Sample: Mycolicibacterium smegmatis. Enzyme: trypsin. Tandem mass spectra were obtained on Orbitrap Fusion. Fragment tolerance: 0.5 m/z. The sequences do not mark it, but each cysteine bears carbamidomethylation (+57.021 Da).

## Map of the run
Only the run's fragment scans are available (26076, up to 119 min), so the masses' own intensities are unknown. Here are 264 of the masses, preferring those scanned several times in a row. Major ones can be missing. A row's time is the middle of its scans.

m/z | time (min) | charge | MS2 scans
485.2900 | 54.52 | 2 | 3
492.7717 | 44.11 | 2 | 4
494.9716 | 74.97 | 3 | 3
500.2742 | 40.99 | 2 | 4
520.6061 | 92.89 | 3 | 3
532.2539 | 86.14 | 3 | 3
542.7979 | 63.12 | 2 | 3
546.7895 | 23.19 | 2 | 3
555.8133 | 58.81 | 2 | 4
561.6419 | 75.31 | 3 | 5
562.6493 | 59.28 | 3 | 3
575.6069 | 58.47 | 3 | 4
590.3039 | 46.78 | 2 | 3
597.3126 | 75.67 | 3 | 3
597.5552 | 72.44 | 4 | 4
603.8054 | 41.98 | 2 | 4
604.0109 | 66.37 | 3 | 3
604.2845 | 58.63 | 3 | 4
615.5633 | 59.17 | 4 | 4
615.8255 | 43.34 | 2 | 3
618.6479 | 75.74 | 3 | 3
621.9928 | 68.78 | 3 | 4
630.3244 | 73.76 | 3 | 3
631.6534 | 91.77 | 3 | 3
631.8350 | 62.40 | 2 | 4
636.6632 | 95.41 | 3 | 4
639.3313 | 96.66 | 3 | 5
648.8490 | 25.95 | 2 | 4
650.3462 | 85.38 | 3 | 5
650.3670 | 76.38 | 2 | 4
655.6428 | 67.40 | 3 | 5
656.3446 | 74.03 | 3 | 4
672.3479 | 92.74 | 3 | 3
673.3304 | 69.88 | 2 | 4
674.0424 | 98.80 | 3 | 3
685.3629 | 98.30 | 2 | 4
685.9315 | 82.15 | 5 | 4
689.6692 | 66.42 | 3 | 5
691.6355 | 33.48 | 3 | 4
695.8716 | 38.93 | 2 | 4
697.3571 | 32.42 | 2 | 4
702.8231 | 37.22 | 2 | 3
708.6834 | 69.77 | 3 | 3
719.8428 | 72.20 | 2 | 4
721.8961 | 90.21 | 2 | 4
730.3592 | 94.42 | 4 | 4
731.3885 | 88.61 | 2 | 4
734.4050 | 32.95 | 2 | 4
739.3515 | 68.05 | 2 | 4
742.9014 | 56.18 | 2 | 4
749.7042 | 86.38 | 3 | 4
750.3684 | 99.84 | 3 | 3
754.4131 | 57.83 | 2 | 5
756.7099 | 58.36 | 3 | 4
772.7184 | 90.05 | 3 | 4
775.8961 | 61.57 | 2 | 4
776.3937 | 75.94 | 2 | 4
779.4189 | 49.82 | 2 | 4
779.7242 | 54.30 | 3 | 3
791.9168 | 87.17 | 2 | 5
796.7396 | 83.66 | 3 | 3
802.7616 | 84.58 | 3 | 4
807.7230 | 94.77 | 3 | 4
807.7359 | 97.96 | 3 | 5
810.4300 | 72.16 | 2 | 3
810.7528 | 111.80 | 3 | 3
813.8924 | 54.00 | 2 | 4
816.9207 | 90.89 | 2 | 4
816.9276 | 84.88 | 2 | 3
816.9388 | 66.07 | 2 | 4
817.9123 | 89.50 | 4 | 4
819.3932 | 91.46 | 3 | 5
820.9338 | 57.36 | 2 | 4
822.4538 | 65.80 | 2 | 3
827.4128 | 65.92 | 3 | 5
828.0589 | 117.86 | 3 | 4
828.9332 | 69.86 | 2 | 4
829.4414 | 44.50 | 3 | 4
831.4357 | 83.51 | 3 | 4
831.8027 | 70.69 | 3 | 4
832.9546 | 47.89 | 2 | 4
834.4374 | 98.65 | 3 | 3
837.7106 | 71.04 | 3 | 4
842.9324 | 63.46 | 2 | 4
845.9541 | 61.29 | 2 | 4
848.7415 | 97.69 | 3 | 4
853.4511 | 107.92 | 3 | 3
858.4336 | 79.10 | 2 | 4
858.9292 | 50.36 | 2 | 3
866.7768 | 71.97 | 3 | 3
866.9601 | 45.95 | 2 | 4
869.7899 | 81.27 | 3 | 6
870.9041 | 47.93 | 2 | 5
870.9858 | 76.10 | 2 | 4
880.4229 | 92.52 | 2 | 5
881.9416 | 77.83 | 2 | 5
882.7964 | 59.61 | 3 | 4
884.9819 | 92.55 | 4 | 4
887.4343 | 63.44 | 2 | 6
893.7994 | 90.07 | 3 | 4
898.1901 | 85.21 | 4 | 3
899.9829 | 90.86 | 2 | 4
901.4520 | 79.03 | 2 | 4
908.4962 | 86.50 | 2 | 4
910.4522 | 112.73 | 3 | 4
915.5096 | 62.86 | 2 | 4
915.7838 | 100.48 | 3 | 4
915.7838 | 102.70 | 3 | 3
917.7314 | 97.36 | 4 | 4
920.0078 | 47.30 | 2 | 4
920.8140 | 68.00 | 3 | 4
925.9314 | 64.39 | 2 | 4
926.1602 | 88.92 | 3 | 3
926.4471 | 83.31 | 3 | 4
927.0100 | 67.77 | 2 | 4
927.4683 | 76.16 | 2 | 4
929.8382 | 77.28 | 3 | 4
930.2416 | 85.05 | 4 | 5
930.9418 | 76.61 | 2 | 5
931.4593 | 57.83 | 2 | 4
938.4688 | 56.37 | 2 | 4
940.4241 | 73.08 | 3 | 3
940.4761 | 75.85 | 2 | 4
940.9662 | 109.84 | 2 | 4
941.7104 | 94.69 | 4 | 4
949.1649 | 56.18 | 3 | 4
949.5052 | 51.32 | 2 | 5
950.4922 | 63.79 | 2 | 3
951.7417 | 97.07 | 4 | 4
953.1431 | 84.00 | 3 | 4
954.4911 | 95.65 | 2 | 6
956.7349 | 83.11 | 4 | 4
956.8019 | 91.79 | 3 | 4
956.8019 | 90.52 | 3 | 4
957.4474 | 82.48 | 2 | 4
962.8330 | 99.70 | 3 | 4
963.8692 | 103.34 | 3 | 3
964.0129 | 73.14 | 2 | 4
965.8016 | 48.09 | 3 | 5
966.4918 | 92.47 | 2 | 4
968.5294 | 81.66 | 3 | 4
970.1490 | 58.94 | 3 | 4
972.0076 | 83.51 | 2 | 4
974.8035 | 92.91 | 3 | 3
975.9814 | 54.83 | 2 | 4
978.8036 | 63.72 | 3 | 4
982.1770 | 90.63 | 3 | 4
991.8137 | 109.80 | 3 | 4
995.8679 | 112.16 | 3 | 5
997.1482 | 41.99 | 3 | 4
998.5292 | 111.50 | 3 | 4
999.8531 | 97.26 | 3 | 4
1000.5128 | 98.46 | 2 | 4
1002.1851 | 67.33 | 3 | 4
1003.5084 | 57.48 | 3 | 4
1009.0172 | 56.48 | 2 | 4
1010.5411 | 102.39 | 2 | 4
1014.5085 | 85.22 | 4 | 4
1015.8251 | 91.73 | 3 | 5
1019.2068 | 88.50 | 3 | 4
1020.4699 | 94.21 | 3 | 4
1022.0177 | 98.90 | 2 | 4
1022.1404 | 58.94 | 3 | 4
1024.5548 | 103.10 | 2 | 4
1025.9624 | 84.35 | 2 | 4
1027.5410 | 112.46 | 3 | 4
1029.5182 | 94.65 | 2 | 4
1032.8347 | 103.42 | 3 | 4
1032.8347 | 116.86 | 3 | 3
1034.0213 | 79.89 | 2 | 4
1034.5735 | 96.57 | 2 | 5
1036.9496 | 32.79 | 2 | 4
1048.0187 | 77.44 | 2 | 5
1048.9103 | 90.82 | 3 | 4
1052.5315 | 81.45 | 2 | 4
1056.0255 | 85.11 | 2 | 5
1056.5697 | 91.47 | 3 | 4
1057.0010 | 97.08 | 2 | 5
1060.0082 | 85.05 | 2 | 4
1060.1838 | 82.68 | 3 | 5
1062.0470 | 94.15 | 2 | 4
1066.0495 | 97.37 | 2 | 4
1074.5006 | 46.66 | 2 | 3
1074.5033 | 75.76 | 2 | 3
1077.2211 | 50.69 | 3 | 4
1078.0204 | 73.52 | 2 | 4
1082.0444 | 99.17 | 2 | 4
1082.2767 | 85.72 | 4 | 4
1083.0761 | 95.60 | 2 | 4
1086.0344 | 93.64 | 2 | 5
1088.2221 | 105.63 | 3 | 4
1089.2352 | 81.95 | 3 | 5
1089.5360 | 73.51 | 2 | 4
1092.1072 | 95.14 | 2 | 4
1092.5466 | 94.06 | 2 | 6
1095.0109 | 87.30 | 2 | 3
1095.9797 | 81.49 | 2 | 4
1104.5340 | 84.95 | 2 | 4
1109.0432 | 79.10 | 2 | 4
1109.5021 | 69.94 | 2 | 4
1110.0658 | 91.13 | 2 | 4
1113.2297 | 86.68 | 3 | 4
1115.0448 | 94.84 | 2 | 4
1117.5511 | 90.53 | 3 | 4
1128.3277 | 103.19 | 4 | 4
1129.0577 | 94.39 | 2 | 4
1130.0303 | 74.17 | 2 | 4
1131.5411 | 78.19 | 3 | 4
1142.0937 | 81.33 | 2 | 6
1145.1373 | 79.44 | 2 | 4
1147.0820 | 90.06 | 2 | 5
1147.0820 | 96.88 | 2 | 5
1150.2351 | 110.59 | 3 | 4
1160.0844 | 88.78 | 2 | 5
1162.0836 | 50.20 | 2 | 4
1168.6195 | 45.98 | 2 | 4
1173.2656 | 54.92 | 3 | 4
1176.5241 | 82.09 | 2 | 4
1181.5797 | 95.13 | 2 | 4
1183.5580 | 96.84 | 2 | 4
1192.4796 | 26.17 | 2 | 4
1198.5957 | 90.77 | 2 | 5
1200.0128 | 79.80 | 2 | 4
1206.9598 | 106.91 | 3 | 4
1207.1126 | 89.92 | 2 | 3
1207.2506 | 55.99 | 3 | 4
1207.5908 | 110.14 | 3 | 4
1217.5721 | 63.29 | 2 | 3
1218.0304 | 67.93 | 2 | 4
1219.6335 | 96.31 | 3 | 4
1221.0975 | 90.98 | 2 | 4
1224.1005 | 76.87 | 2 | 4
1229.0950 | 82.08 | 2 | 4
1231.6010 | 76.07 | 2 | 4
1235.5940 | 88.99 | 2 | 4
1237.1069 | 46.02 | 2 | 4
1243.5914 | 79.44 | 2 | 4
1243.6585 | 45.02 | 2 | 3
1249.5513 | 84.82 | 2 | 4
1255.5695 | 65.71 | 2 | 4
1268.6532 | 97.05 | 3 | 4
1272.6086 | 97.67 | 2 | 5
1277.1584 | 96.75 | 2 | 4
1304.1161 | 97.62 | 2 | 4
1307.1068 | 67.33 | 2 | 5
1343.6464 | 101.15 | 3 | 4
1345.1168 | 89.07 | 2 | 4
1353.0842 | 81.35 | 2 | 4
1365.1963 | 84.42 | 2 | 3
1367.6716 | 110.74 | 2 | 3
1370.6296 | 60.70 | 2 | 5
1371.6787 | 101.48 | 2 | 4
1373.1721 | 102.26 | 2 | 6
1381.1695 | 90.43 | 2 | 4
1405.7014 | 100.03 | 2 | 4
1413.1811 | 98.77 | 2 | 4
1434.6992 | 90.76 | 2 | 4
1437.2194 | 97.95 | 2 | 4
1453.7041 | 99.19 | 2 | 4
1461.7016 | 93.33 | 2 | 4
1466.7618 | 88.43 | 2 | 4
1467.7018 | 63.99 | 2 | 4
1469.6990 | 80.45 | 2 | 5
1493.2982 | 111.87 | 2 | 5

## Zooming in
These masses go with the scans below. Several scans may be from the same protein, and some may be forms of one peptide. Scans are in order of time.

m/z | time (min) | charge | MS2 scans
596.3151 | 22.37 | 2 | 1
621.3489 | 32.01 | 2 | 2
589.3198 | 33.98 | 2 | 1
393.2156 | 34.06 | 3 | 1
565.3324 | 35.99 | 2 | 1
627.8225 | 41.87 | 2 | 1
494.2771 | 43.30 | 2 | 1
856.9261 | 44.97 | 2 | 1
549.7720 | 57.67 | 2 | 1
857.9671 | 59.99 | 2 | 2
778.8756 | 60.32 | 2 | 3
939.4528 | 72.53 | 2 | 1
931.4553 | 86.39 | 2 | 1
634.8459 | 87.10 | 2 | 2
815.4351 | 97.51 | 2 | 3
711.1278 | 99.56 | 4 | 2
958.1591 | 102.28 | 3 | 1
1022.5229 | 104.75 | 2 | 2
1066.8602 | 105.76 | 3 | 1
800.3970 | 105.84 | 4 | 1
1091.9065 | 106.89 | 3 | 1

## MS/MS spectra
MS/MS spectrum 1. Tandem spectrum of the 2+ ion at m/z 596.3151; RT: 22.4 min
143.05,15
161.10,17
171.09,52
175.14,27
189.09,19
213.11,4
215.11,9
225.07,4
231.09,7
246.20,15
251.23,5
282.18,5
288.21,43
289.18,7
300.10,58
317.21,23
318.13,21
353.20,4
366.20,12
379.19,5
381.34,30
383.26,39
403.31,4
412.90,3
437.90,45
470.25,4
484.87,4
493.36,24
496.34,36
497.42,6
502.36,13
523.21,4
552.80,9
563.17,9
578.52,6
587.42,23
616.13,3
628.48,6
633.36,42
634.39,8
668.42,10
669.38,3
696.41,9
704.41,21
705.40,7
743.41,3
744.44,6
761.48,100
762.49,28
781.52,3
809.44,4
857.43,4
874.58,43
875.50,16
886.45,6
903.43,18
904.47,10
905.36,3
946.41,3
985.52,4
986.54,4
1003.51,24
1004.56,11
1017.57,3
Peaks accounted for: 175.14 = y1 +R, 246.20 = y2 +A, 383.26 = y3 +H, 496.34 = y4 +L, 633.36 = y5 +H, 317.21 = y5++, 704.41 = y6 +A, 761.48 = y7 +G, 381.34 = y7++, 874.58 = y8 +L, 437.90 = y8++, 1003.51 = y9 +E, 502.36 = y9++, 552.80 = y10++ +T, 189.09 = b2 +ST, 318.13 = b3 +E, 696.41 = b7, 809.44 = b8 +L, 946.41 = b9 +H, 1017.57 = b10 +A, 366.20 = y3-NH3, 743.41 = y7-H2O, 744.44 = y7-NH3, 857.43 = y8-NH3, 985.52 = y9-H2O, 986.54 = y9-NH3, 493.36 = y9-H2O++, 171.09 = b2-H2O, 300.10 = b3-H2O, 470.25 = b5-H2O, 161.10 = a2, 403.31 = a4, 781.52 = a8, 587.42 = precursor-H2O++, 497.42 = y4 M+1, 634.39 = y5 M+1, 705.40 = y6 M+1, 762.49 = y7 M+1, 875.50 = y8 M+1, 1004.56 = y9 M+1
Leading candidate: STELGAHLHAR, almost certain

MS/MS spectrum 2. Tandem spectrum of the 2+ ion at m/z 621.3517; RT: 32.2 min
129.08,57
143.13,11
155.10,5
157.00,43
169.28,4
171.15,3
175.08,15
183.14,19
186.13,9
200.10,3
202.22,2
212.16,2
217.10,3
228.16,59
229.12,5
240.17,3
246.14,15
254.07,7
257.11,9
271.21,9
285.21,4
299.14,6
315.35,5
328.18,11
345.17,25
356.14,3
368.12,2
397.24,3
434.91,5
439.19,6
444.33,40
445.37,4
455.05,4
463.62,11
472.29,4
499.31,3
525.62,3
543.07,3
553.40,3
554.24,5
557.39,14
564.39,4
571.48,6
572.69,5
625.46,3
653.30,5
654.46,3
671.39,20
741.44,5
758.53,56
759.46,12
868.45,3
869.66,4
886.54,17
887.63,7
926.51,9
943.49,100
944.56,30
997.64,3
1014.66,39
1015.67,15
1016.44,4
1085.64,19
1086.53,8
Peaks accounted for: 175.08 = y1 +R, 246.14 = y2 +A, 345.17 = y3 +V, 444.33 = y4 +V, 557.39 = y5 +I, 671.39 = y6 +N, 758.53 = y7 +S, 886.54 = y8 +Q, 943.49 = y9 +G, 472.29 = y9++, 1014.66 = y10 +A, 1085.64 = y11 +A, 157.00 = b2 +GV, 228.16 = b3 +A, 299.14 = b4 +A, 356.14 = b5 +G, 741.44 = y7-NH3, 868.45 = y8-H2O, 926.51 = y9-NH3, 997.64 = y10-NH3, 553.40 = b7-H2O, 554.24 = b7-NH3, 129.08 = a2, 200.10 = a3, 271.21 = a4, 328.18 = a5 or y3-NH3, 445.37 = y4 M+1, 759.46 = y7 M+1, 887.63 = y8 M+1, 944.56 = y9 M+1, 1015.67 = y10 M+1, 1086.53 = y11 M+1
Leading candidate: GVAAGQSNIVVAR, almost certain

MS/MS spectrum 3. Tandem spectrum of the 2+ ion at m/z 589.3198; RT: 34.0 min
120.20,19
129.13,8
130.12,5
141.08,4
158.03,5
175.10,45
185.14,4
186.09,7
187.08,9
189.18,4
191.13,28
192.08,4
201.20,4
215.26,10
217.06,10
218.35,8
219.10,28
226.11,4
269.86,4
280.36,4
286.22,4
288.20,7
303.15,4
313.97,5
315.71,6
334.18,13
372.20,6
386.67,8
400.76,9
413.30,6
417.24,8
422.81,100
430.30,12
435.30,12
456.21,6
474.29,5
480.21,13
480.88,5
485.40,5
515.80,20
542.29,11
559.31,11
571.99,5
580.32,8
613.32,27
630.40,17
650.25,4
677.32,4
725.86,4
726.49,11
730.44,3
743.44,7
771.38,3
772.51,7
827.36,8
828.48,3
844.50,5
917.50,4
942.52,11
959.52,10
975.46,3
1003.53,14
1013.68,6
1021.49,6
Peaks accounted for: 175.10 = y1 +R, 430.30 = y3 +VR, 559.31 = y4 +E, 630.40 = y5 +A, 315.71 = y5++, 743.44 = y6 +L, 372.20 = y6++, 844.50 = y7 +T, 422.81 = y7++, 959.52 = y8 +D, 480.21 = y8++, 515.80 = y9++ +A, 219.10 = b2 +FA, 334.18 = b3 +D, 435.30 = b4 +T, 1003.53 = b9, 158.03 = y1-NH3, 413.30 = y3-NH3, 542.29 = y4-NH3, 613.32 = y5-NH3, 726.49 = y6-NH3, 942.52 = y8-NH3, 201.20 = b2-H2O, 417.24 = b4-H2O, 730.44 = b7-H2O, 191.13 = a2, 580.32 = precursor-H2O++
Leading candidate: FADTLAEVRR, almost certain

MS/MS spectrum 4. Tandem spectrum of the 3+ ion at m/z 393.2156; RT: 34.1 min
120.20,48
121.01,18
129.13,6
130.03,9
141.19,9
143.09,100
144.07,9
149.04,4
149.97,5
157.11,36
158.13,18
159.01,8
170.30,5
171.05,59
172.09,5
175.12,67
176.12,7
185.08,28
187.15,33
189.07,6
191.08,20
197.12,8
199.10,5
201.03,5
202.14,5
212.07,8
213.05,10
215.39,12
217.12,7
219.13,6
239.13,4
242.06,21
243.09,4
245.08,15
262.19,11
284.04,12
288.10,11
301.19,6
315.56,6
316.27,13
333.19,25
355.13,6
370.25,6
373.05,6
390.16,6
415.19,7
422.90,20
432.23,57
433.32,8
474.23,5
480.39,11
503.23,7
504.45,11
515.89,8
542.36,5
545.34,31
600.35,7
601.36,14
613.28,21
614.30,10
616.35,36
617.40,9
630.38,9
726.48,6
Same neutral mass as scan 3, at another charge and at about the same time. Shared peaks include that scan's b2, y1, y5, y7++, y8++ and y9++.
Peaks accounted for: 175.12 = y1 +R, 630.38 = y5, 422.90 = y7++ +TL, 480.39 = y8++ +D, 515.89 = y9++ +A, 219.13 = b2 +FA, 157.11 = y1-H2O, 542.36 = y4-NH3, 201.03 = b2-H2O, 191.08 = a2, 120.20 = immonium F
Leading candidate: FADTLAEVRR, almost certain

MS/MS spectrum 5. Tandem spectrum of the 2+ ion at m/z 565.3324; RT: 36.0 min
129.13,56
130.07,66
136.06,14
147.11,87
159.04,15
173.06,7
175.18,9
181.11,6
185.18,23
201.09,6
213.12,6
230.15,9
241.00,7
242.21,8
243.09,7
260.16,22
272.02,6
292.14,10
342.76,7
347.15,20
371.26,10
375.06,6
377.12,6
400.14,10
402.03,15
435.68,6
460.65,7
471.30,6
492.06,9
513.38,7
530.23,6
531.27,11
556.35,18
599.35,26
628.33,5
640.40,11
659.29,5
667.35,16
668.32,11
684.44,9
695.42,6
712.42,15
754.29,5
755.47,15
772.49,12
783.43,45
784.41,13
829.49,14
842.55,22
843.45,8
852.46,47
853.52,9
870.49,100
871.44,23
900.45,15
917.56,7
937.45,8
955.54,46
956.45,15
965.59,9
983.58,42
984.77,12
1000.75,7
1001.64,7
Peaks accounted for: 147.11 = y1 +K, 260.16 = y2 +L, 347.15 = y3 +S, 531.27 = y5 +LA, 402.03 = y7++ +RD, 917.56 = y8 +D, 213.12 = b2 +VL, 599.35 = b5 +DRD, 712.42 = b6 +L, 783.43 = b7 +A, 870.49 = b8 +S, 983.58 = b9 +L, 129.13 = y1-H2O, 130.07 = y1-NH3, 242.21 = y2-H2O, 513.38 = y5-H2O, 628.33 = y6-H2O, 900.45 = y8-NH3, 695.42 = b6-NH3, 852.46 = b8-H2O, 965.59 = b9-H2O, 185.18 = a2, 684.44 = a6, 755.47 = a7, 556.35 = precursor-H2O++, 784.41 = b7 M+1, 853.52 = b8-H2O M+1, 871.44 = b8 M+1, 984.77 = b9 M+1
Leading candidate: VLDRDLASLK, almost certain

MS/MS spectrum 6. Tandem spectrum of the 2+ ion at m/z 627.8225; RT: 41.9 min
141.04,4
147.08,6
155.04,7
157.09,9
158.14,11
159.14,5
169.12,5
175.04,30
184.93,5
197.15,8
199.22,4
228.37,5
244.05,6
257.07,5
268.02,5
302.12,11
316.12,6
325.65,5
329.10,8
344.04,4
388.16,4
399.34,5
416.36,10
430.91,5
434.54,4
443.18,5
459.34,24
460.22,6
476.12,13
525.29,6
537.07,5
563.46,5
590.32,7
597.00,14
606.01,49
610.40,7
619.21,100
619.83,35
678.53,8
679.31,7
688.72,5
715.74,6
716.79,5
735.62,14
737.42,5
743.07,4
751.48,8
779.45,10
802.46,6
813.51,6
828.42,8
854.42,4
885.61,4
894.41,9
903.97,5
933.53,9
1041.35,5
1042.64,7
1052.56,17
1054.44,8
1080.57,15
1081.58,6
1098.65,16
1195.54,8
Peaks accounted for: 175.04 = y1 +R, 476.12 = y4 +PGF, 894.41 = y8, 1098.65 = y10 +GF, 678.53 = b6, 779.45 = b7 +T, 933.53 = b9 +PG, 1080.57 = b10 +F, 157.09 = y1-H2O, 158.14 = y1-NH3, 459.34 = y4-NH3, 197.15 = b2-NH3, 751.48 = a7, 1052.56 = a10, 619.21 = precursor-H2O++, 460.22 = y4-NH3 M+1
Leading candidate: RGFGPYTPGFR, almost certain

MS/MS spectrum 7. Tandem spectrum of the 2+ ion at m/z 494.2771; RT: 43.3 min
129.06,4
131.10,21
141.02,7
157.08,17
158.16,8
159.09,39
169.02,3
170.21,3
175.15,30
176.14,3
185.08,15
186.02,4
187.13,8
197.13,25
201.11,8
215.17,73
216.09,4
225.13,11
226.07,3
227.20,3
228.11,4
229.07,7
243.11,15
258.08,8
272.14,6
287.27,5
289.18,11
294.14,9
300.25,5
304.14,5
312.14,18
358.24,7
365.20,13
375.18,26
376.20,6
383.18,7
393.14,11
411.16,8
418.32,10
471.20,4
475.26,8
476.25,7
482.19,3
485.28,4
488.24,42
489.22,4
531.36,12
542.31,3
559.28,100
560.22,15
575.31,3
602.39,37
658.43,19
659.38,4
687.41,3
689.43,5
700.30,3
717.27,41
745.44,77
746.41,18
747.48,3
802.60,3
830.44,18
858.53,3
Peaks accounted for: 175.15 = y1 +R, 304.14 = y2 +E, 375.18 = y3 +A, 488.24 = y4 +L, 559.28 = y5 +A, 658.43 = y6 +V, 745.44 = y7 +S, 858.53 = y8 +L, 243.11 = b2 +EL, 157.08 = y1-H2O, 358.24 = y3-NH3, 471.20 = y4-NH3, 542.31 = y5-NH3, 225.13 = b2-H2O, 312.14 = b3-H2O, 411.16 = b4-H2O, 482.19 = b5-H2O, 215.17 = a2, 485.28 = precursor-H2O++, 376.20 = y3 M+1, 489.22 = y4 M+1, 560.22 = y5 M+1, 659.38 = y6 M+1, 746.41 = y7 M+1
Leading candidate: ELSVALAER, almost certain

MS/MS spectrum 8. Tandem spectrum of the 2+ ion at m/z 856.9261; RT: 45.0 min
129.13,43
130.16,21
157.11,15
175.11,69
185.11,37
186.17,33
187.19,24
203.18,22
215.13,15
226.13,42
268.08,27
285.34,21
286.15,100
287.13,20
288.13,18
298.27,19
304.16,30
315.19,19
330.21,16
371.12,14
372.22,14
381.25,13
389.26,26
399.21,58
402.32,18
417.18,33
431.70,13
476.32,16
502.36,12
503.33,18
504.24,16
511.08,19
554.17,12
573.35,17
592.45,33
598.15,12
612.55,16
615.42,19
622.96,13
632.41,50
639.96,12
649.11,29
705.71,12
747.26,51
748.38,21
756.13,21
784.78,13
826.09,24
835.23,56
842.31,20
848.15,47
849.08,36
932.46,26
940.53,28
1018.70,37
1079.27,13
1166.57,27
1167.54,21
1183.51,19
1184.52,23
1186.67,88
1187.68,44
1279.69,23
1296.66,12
Peaks accounted for: 402.32 = y3 +ARR, 503.33 = y4 +T, 632.41 = y5 +E, 747.26 = y6 +D, 431.70 = y7++ +D, 1183.51 = y10 +SFS, 592.45 = y10++, 1296.66 = y11 +I, 756.13 = y13++ +TI, 203.18 = b2 +TT, 304.16 = b3 +T, 417.18 = b4 +I, 157.11 = y1-H2O, 185.11 = b2-H2O, 286.15 = b3-H2O, 399.21 = b4-H2O, 389.26 = a4, 502.36 = a5, 175.11 = y1 or a2, 848.15 = precursor-H2O++, 748.38 = y6 M+1
Leading candidate: TTTIISFSDDETARR, almost certain

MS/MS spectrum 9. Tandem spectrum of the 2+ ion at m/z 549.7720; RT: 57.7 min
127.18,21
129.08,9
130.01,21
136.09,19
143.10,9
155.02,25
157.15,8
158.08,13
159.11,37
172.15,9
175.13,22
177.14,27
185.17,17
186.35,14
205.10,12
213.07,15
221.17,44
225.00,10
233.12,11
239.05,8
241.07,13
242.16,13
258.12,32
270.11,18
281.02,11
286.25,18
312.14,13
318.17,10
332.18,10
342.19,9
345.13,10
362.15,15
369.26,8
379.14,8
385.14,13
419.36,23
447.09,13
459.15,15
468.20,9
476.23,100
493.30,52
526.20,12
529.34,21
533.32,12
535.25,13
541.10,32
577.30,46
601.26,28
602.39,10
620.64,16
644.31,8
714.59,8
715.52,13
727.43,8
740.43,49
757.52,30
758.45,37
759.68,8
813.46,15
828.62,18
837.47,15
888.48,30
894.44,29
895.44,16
Compared with scan 6, this peptide measures about 156.10 Da lighter. Recurring here: that scan's y1, y4 and y8.
Peaks accounted for: 175.13 = y1 +R, 379.14 = y3 +GF, 476.23 = y4 +P, 577.30 = y5 +T, 740.43 = y6 +Y, 837.47 = y7 +P, 419.36 = y7++, 894.44 = y8 +G, 205.10 = b2 +GF, 157.15 = y1-H2O, 158.08 = y1-NH3, 177.14 = a2, 541.10 = precursor-H2O++, 136.09 = immonium Y, 895.44 = y8 M+1
Leading candidate: GFGPYTPGFR, almost certain

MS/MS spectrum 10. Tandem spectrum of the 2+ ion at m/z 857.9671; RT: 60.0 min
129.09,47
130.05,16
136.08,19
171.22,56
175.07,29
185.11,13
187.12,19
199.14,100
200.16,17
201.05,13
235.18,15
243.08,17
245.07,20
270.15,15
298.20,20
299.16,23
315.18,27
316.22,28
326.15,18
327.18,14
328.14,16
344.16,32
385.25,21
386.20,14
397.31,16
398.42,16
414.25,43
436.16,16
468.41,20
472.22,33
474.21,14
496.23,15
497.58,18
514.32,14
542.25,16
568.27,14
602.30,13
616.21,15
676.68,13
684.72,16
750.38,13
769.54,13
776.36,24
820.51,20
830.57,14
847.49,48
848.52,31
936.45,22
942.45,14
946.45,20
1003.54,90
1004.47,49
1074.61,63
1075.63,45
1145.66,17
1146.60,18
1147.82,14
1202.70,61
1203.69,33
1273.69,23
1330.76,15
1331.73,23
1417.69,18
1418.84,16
Peaks accounted for: 175.07 = y1 +R, 776.36 = y6, 847.49 = y7 +A, 946.45 = y8 +V, 1003.54 = y9 +G, 1074.61 = y10 +A, 1145.66 = y11 +A, 1202.70 = y12 +G, 1273.69 = y13 +A, 1330.76 = y14 +G, 1417.69 = y15 +S, 199.14 = b2 +VV, 298.20 = b3 +V, 385.25 = b4 +S, 769.54 = b10, 171.22 = a2, 414.25 = a5, 542.25 = a7, 270.15 = a3 or y2-H2O, 848.52 = y7 M+1, 1004.47 = y9 M+1, 1075.63 = y10 M+1, 1203.69 = y12 M+1, 1418.84 = y15 M+1
Leading candidate: VVVSGAGAAGVACTNILR, almost certain

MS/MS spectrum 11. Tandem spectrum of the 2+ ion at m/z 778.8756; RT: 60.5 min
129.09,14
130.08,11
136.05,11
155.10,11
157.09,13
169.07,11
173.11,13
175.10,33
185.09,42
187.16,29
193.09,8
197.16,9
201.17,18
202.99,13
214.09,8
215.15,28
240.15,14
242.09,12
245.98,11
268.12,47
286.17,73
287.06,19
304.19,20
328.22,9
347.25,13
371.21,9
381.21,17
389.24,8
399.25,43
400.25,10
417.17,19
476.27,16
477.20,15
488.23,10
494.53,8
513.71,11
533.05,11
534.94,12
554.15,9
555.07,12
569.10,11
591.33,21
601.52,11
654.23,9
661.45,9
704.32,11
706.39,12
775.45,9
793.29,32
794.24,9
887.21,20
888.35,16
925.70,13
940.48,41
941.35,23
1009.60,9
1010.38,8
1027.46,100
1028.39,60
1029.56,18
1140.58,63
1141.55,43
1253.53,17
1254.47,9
Relative to scan 8, this peptide measures about 156.10 Da lighter. Recurring here: that scan's b2, b3 and b4. Moved by the same mass: that scan's y4 to 347.25 (y3 here), y5 to 476.27 (y4 here), y6 to 591.33 (y5 here), y10 to 1027.46 (y9 here), y11 to 1140.58 (y10 here).
Peaks accounted for: 347.25 = y3 +TAR, 476.27 = y4 +E, 591.33 = y5 +D, 706.39 = y6 +D, 793.29 = y7 +S, 940.48 = y8 +F, 1027.46 = y9 +S, 1140.58 = y10 +I, 1253.53 = y11 +I, 202.99 = b2 +TT, 304.19 = b3 +T, 417.17 = b4 +I, 157.09 = y1-H2O, 185.09 = b2-H2O, 286.17 = b3-H2O, 399.25 = b4-H2O, 389.24 = a4, 175.10 = y1 or a2, 400.25 = b4-H2O M+1, 794.24 = y7 M+1, 941.35 = y8 M+1, 1028.39 = y9 M+1, 1141.55 = y10 M+1, 1254.47 = y11 M+1
Leading candidate: TTTIISFSDDETAR, almost certain

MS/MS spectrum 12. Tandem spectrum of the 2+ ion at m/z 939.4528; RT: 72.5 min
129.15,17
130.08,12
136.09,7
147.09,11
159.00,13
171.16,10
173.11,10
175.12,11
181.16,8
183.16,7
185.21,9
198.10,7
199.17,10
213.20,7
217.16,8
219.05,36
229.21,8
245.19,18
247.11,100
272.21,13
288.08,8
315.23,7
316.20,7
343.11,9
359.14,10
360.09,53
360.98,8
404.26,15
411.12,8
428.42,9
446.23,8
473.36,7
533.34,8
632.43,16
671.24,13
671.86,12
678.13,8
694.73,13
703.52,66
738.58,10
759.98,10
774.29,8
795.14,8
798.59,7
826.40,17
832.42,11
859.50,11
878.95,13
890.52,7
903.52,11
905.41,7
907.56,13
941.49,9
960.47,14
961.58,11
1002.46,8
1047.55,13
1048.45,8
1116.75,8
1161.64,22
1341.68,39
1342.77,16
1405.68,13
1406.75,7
Peaks accounted for: 147.09 = y1 +K, 404.26 = y4 +SGI, 533.34 = y5 +E, 632.43 = y6 +V, 832.42 = y8 +EA, 903.52 = y9 +A, 960.47 = y10 +G, 1047.55 = y11 +S, 1161.64 = y12 +N, 1405.68 = y14 +PM(ox), 759.98 = y15++ +L, 247.11 = b2 +DM, 360.09 = b3 +I, 473.36 = b4 +L, 129.15 = y1-H2O, 229.21 = b2-H2O, 343.11 = b3-NH3, 219.05 = a2, 890.52 = a8, 703.52 = y7 or y14++, 360.98 = b3 M+1, 961.58 = y10 M+1, 1048.45 = y11 M+1, 1406.75 = y14 M+1
Leading candidate: DMILPM(ox)NSGAEAVESGIK, almost certain

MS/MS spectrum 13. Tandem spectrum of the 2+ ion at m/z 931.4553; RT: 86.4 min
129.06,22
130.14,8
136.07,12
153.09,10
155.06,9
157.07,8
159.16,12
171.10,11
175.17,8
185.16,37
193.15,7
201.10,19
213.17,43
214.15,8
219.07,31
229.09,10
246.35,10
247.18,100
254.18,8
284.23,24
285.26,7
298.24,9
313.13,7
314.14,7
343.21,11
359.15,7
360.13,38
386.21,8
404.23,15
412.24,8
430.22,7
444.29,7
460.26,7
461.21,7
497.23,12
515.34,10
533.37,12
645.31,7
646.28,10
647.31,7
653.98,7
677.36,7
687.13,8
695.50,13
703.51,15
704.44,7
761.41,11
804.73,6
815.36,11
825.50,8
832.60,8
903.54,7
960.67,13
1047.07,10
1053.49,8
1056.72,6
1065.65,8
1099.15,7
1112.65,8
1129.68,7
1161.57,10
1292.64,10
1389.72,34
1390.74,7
Against scan 12, this peptide measures about 16.00 Da lighter. The peaks in common include scan 12's b2, b3, y4, y5, y8, y9, y10 and y12. Shifted by that mass: that scan's y14 to 1389.72.
Peaks accounted for: 404.23 = y4, 533.37 = y5 +E, 703.51 = y7 +AV, 832.60 = y8 +E, 903.54 = y9 +A, 960.67 = y10 +G, 1161.57 = y12 +NS, 1292.64 = y13 +M, 1389.72 = y14 +P, 695.50 = y14++, 247.18 = b2 +DM, 360.13 = b3 +I, 815.36 = b7, 129.06 = y1-H2O, 386.21 = y4-H2O, 229.09 = b2-H2O, 219.07 = a2, 515.34 = y5-H2O or y11-H2O++, 704.44 = y7 M+1, 1390.74 = y14 M+1
Leading candidate: DMILPMNSGAEAVESGIK, almost certain

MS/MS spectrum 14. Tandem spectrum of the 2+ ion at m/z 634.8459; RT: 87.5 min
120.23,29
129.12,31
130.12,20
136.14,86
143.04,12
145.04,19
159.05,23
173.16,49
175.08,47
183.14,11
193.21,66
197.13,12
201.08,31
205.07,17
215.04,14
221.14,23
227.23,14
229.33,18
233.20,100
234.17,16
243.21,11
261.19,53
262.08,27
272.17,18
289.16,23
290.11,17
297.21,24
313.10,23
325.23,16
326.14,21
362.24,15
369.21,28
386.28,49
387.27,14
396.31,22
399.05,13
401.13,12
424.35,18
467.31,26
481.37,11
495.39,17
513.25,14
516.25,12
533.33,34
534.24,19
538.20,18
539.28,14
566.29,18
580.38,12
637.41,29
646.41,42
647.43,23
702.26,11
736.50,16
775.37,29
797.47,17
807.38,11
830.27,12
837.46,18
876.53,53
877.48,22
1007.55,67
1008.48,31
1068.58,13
Peaks accounted for: 175.08 = y2 +GV, 533.33 = y6, 325.23 = b4, 424.35 = b5 +V, 495.39 = b6 +A, 566.29 = b7 +A, 637.41 = b8 +A, 736.50 = b9 +V, 807.38 = b10 +A, 1007.55 = b12 +EA, 129.12 = a2, 297.21 = a4, 396.31 = a5, 467.31 = a6, 1008.48 = b12 M+1
Leading candidate: VGPAVAAAVAEASGV, almost certain

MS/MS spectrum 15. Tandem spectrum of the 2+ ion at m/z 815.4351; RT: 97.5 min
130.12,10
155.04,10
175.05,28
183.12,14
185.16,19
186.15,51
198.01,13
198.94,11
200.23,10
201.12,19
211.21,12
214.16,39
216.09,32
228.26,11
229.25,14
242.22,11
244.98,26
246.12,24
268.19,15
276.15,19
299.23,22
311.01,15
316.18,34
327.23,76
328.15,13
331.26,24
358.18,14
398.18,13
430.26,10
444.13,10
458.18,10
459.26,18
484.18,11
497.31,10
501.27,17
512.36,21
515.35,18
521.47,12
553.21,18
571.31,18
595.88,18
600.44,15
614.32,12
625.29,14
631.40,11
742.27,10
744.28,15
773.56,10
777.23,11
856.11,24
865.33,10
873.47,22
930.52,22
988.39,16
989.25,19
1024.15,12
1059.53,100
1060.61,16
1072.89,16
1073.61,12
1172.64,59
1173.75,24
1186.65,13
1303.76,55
Peaks accounted for: 175.05 = y1 +R, 246.12 = y2 +A, 631.40 = y6, 873.47 = y8 +EI, 988.39 = y9 +D, 1059.53 = y10 +A, 1172.64 = y11 +I, 1303.76 = y12 +M, 214.16 = b2 +NV, 327.23 = b3 +L, 458.18 = b4 +M, 571.31 = b5 +I, 398.18 = y4-H2O, 625.29 = b6-NH3, 186.15 = a2, 299.23 = a3, 430.26 = a4, 1186.65 = a11, 614.32 = y6-NH3 or a6, 1060.61 = y10 M+1, 1173.75 = y11 M+1
Leading candidate: NVLMIADEIQSGLAR, almost certain

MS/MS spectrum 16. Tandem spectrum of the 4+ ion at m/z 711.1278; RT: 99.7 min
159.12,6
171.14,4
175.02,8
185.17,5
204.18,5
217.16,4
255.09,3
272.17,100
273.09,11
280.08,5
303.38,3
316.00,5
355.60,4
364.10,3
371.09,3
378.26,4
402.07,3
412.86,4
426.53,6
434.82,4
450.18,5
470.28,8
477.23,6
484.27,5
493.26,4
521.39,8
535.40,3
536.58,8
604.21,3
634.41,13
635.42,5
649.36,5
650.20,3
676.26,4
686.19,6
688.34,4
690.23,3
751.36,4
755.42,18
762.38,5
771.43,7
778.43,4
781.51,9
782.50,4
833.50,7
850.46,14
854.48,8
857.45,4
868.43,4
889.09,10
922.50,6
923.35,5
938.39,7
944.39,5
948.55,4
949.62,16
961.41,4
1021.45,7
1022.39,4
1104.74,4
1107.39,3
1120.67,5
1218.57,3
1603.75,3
Peaks accounted for: 175.02 = y1 +R, 272.17 = y2 +P, 755.42 = y7, 378.26 = y7++, 854.48 = y8 +V, 1603.75 = y15, 171.14 = b2 +VA, 450.18 = b5 +AAH, 521.39 = b6 +A, 634.41 = b7 +I, 781.51 = b8 +F, 868.43 = b9 +S, 434.82 = b9++, 762.38 = b16++, 850.46 = b9-H2O, 493.26 = a6, 949.62 = b10-H2O or y9-H2O, 635.42 = b7 M+1, 782.50 = b8 M+1
Leading candidate: VAAAHAIFSVVGDDLGVDHIVPSALDPR, almost certain

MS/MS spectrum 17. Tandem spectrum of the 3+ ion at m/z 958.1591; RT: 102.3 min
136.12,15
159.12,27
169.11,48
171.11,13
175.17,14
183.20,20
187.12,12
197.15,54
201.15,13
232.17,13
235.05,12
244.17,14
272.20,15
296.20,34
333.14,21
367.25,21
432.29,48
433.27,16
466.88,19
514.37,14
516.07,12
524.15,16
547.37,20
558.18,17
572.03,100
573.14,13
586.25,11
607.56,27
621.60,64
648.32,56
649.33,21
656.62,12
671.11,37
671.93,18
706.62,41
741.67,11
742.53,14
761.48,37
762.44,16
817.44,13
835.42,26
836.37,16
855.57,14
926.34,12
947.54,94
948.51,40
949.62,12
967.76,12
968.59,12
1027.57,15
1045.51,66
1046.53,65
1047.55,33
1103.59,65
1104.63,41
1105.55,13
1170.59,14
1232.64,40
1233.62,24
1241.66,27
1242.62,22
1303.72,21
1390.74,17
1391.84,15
Peaks accounted for: 175.17 = y1 +R, 232.17 = y2 +G, 333.14 = y3 +T, 432.29 = y4 +V, 547.37 = y5 +D, 648.32 = y6 +T, 761.48 = y7 +I, 947.54 = y8 +W, 1046.53 = y9 +V, 1103.59 = y10 +G, 1232.64 = y11 +E, 1303.72 = y12 +A, 1390.74 = y13 +S, 835.42 = b7, 466.88 = b8++ +P, 1045.51 = b9 +L, 572.03 = b10++ +P, 1241.66 = b11 +V, 621.60 = b11++, 671.11 = b12++ +V, 706.62 = b13++ +A, 817.44 = b7-H2O, 1027.57 = b9-H2O, 136.12 = immonium Y, 159.12 = immonium W, 433.27 = y4 M+1, 649.33 = y6 M+1, 762.44 = y7 M+1, 836.37 = b7 M+1, 948.51 = y8 M+1, 1047.55 = y9 M+1, 1104.63 = y10 M+1, 1233.62 = y11 M+1, 1242.62 = b11 M+1, 1391.84 = y13 M+1
Leading candidate: YVAHNYSPLPVVAASAEGVWITDVTGR, almost certain

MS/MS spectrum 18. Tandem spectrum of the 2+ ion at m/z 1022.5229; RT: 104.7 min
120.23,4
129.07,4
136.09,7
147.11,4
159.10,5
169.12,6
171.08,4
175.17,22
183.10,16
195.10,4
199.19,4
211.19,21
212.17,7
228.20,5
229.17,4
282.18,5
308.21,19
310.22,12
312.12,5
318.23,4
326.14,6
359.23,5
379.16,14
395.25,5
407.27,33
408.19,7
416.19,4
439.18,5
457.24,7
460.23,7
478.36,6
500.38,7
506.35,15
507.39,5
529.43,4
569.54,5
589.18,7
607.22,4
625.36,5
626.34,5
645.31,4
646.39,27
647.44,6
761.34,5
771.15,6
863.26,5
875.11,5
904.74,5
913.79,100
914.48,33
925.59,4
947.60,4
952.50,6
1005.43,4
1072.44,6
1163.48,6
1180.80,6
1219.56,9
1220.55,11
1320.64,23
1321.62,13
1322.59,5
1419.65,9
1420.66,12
Peaks accounted for: 175.17 = y1 +R, 460.23 = y4 +AVD, 646.39 = y5 +W, 761.34 = y6 +D, 1219.56 = y10, 1320.64 = y11 +T, 1419.65 = y12 +V, 913.79 = y16++, 625.36 = b6, 395.25 = b4-H2O, 159.10 = immonium W, 647.44 = y5 M+1, 1321.62 = y11 M+1
Leading candidate: FAPPLVVTSEEIDWAVDR, highly likely

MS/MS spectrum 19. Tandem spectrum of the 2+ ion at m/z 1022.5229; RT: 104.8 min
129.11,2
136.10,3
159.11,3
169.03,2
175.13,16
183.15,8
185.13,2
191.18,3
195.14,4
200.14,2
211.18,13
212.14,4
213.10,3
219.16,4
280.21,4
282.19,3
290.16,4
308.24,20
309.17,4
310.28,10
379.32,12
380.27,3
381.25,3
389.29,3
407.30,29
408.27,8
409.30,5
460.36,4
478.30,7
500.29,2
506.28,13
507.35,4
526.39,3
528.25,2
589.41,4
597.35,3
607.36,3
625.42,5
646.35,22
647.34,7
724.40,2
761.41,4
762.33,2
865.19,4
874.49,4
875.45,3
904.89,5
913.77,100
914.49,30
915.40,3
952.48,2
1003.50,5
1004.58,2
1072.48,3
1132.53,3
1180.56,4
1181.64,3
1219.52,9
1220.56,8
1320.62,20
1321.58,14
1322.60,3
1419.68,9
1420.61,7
Same precursor as scan 18 and at about the same time. The peaks in common include that scan's y1, y4, y5, y6, y10, y11, y12 and y16++.
Peaks accounted for: 175.13 = y1 +R, 290.16 = y2 +D, 389.29 = y3 +V, 460.36 = y4 +A, 646.35 = y5 +W, 761.41 = y6 +D, 874.49 = y7 +I, 1003.50 = y8 +E, 1132.53 = y9 +E, 1219.52 = y10 +S, 1320.62 = y11 +T, 1419.68 = y12 +V, 913.77 = y16++, 219.16 = b2 +FA, 526.39 = b5 +PPL, 625.42 = b6 +V, 724.40 = b7 +V, 607.36 = b6-H2O, 191.18 = a2, 597.35 = a6, 159.11 = immonium W, 647.34 = y5 M+1, 762.33 = y6 M+1, 875.45 = y7 M+1, 1004.58 = y8 M+1, 1220.56 = y10 M+1, 1321.58 = y11 M+1, 1420.61 = y12 M+1
Leading candidate: FAPPLVVTSEEIDWAVDR, almost certain

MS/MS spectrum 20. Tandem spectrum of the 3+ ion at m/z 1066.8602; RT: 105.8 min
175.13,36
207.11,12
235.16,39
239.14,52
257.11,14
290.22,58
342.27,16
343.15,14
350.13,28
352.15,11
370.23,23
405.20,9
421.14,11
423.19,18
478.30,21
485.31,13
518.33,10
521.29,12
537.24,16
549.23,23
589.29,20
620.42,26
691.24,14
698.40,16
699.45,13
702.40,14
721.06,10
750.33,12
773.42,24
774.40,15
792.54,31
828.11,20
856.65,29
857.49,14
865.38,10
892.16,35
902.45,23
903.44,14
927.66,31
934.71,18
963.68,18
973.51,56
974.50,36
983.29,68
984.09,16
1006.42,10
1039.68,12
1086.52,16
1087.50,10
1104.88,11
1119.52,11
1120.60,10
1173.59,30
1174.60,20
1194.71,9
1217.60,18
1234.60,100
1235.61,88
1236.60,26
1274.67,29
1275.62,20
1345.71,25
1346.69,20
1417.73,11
Peaks accounted for: 175.13 = y1 +R, 290.22 = y2 +D, 405.20 = y3 +D, 518.33 = y4 +L, 589.29 = y5 +A, 702.40 = y6 +I, 773.42 = y7 +A, 902.45 = y8 +E, 973.51 = y9 +A, 1086.52 = y10 +I, 1173.59 = y11 +S, 1274.67 = y12 +T, 1345.71 = y13 +A, 934.71 = y19++, 983.29 = y20++ +P, 257.11 = b2 +(ac)-TI, 370.23 = b3 +L, 485.31 = b4 +D, 698.40 = b6 +NV, 1006.42 = b9 +NHG, 1119.52 = b10 +L, 1234.60 = b11 +D, 792.54 = b14++ +PHD, 828.11 = b15++ +A, 856.65 = b16++ +G, 892.16 = b17++ +A, 927.66 = b18++ +A, 239.14 = b2-H2O, 1217.60 = b11-NH3, 342.27 = a3, 352.15 = b3-H2O or y6++, 774.40 = y7 M+1, 903.44 = y8 M+1, 974.50 = y9 M+1, 1087.50 = y10 M+1, 1174.60 = y11 M+1, 1235.61 = b11 M+1, 1275.62 = y12 M+1, 1346.69 = y13 M+1
Leading candidate: (ac)-TILDNVNHGLDPHDAGAAATSIAEAIALDDR, almost certain

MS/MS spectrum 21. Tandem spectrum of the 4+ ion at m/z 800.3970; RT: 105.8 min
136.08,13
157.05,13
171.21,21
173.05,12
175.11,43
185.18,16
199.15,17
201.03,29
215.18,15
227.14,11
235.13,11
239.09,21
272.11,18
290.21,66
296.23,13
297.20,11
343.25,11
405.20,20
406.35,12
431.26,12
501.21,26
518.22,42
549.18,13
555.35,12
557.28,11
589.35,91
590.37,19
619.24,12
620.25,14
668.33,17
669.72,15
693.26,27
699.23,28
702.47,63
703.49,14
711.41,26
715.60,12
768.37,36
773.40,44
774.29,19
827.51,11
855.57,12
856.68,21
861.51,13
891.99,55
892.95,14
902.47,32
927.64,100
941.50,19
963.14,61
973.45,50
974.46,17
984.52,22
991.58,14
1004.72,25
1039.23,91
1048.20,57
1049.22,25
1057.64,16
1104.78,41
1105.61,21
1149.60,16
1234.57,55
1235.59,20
The same neutral mass as scan 20, in a different charge state and at about the same time. Recurring here: scan 20's y2, y3, y4, y5, y6, y7, y8 and y9.
Peaks accounted for: 175.11 = y1 +R, 290.21 = y2 +D, 405.20 = y3 +D, 518.22 = y4 +L, 589.35 = y5 +A, 702.47 = y6 +I, 773.40 = y7 +A, 902.47 = y8 +E, 973.45 = y9 +A, 1234.57 = b11, 856.68 = b16++, 891.99 = b17++ +A, 927.64 = b18++ +A, 963.14 = b19++ +A, 272.11 = y2-H2O, 501.21 = y4-NH3, 239.09 = b2-H2O, 1004.72 = b20-H2O++, 1048.20 = b21-H2O++, 590.37 = y5 M+1, 703.49 = y6 M+1, 774.29 = y7 M+1, 974.46 = y9 M+1, 1235.59 = b11 M+1
Leading candidate: (ac)-TILDNVNHGLDPHDAGAAATSIAEAIALDDR, almost certain

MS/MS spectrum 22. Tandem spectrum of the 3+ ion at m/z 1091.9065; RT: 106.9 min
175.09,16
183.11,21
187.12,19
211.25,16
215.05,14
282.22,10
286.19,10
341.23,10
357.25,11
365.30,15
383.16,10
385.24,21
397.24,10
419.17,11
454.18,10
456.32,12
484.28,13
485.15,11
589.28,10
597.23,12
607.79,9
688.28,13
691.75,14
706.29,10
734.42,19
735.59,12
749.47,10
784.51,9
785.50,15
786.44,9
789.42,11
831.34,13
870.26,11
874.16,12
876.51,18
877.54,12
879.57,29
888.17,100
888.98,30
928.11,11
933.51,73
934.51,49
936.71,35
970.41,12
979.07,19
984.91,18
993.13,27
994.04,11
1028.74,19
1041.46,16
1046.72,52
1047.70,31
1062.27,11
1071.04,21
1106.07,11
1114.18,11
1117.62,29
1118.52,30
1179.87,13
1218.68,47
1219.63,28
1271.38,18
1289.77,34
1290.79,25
Peaks accounted for: 175.09 = y1 +R, 419.17 = y3 +ML, 589.28 = y5 +VA, 688.28 = y6 +V, 789.42 = y7 +T, 876.51 = y8 +S, 933.51 = y9 +G, 1046.72 = y10 +I, 1117.62 = y11 +A, 1218.68 = y12 +T, 1289.77 = y13 +A, 215.05 = b2 +DV, 385.24 = b4 +LG, 484.28 = b5 +V, 734.42 = b7 +LH, 888.17 = b18++, 936.71 = b19++ +P, 993.13 = b20++ +L, 1028.74 = b21++ +A, 187.12 = a2, 357.25 = a4, 456.32 = a5, 831.34 = b8 or b17++, 877.54 = y8 M+1, 934.51 = y9 M+1, 1047.70 = y10 M+1, 1219.63 = y12 M+1, 1290.79 = y13 M+1
Leading candidate: DVLGVLHPGEHGSTFGGNPLATAIGSTVVAMLR, almost certain

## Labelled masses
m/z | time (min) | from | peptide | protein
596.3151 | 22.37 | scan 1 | STELGAHLHAR | ornithine aminotransferase (I7G3X8)
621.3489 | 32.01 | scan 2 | GVAAGQSNIVVAR | ornithine aminotransferase (I7G3X8)
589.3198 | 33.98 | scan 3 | FADTLAEVRR | ornithine aminotransferase (I7G3X8)
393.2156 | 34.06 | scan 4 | FADTLAEVRR | ornithine aminotransferase (I7G3X8)
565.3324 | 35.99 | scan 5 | VLDRDLASLK | Malate dehydrogenase (Oxaloacetate decarboxylating) (I7G6R7)
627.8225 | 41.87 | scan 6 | RGFGPYTPGFR | ornithine aminotransferase (I7G3X8)
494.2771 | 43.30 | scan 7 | ELSVALAER | ornithine aminotransferase (I7G3X8)
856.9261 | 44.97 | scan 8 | TTTIISFSDDETARR | ornithine aminotransferase (I7G3X8)
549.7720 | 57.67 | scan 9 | GFGPYTPGFR | ornithine aminotransferase (I7G3X8)
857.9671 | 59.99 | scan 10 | VVVSGAGAAGVACTNILR | Malate dehydrogenase (Oxaloacetate decarboxylating) (I7G6R7)
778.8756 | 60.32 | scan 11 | TTTIISFSDDETAR | ornithine aminotransferase (I7G3X8)
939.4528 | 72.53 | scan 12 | DMILPM(ox)NSGAEAVESGIK | ornithine aminotransferase (I7G3X8)
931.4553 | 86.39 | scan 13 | DMILPMNSGAEAVESGIK | ornithine aminotransferase (I7G3X8)
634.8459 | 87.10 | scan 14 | VGPAVAAAVAEASGV | Malate dehydrogenase (Oxaloacetate decarboxylating) (I7G6R7)
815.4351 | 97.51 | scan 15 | NVLMIADEIQSGLAR | ornithine aminotransferase (I7G3X8)
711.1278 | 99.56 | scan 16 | VAAAHAIFSVVGDDLGVDHIVPSALDPR | Malate dehydrogenase (Oxaloacetate decarboxylating) (I7G6R7)
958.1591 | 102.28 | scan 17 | YVAHNYSPLPVVAASAEGVWITDVTGR | ornithine aminotransferase (I7G3X8)
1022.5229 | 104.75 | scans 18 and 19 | FAPPLVVTSEEIDWAVDR | ornithine aminotransferase (I7G3X8)
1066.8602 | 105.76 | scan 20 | (ac)-TILDNVNHGLDPHDAGAAATSIAEAIALDDR | ornithine aminotransferase (I7G3X8)
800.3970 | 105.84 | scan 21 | (ac)-TILDNVNHGLDPHDAGAAATSIAEAIALDDR | ornithine aminotransferase (I7G3X8)
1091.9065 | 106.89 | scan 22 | DVLGVLHPGEHGSTFGGNPLATAIGSTVVAMLR | ornithine aminotransferase (I7G3X8)

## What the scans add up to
- Scans 1, 2, 3, 4, 6, 7, 8, 9, 11, 12, 13, 15, 17, 18, 19, 20, 21 and 22: 14 peptides of ornithine aminotransferase (MSMEI_1378, I7G3X8). These scans cover residues 10-67, 125-142, 153-165, 172-196, 247-261, 299-331, 339-349, 381-389 and 403-430 of its 430 residues.
- Scans 5, 10, 14 and 16: 4 peptides of Malate dehydrogenase (Oxaloacetate decarboxylating) (MSMEI_4928, I7G6R7). These scans cover residues 185-212 and 347-389 of its 389 residues.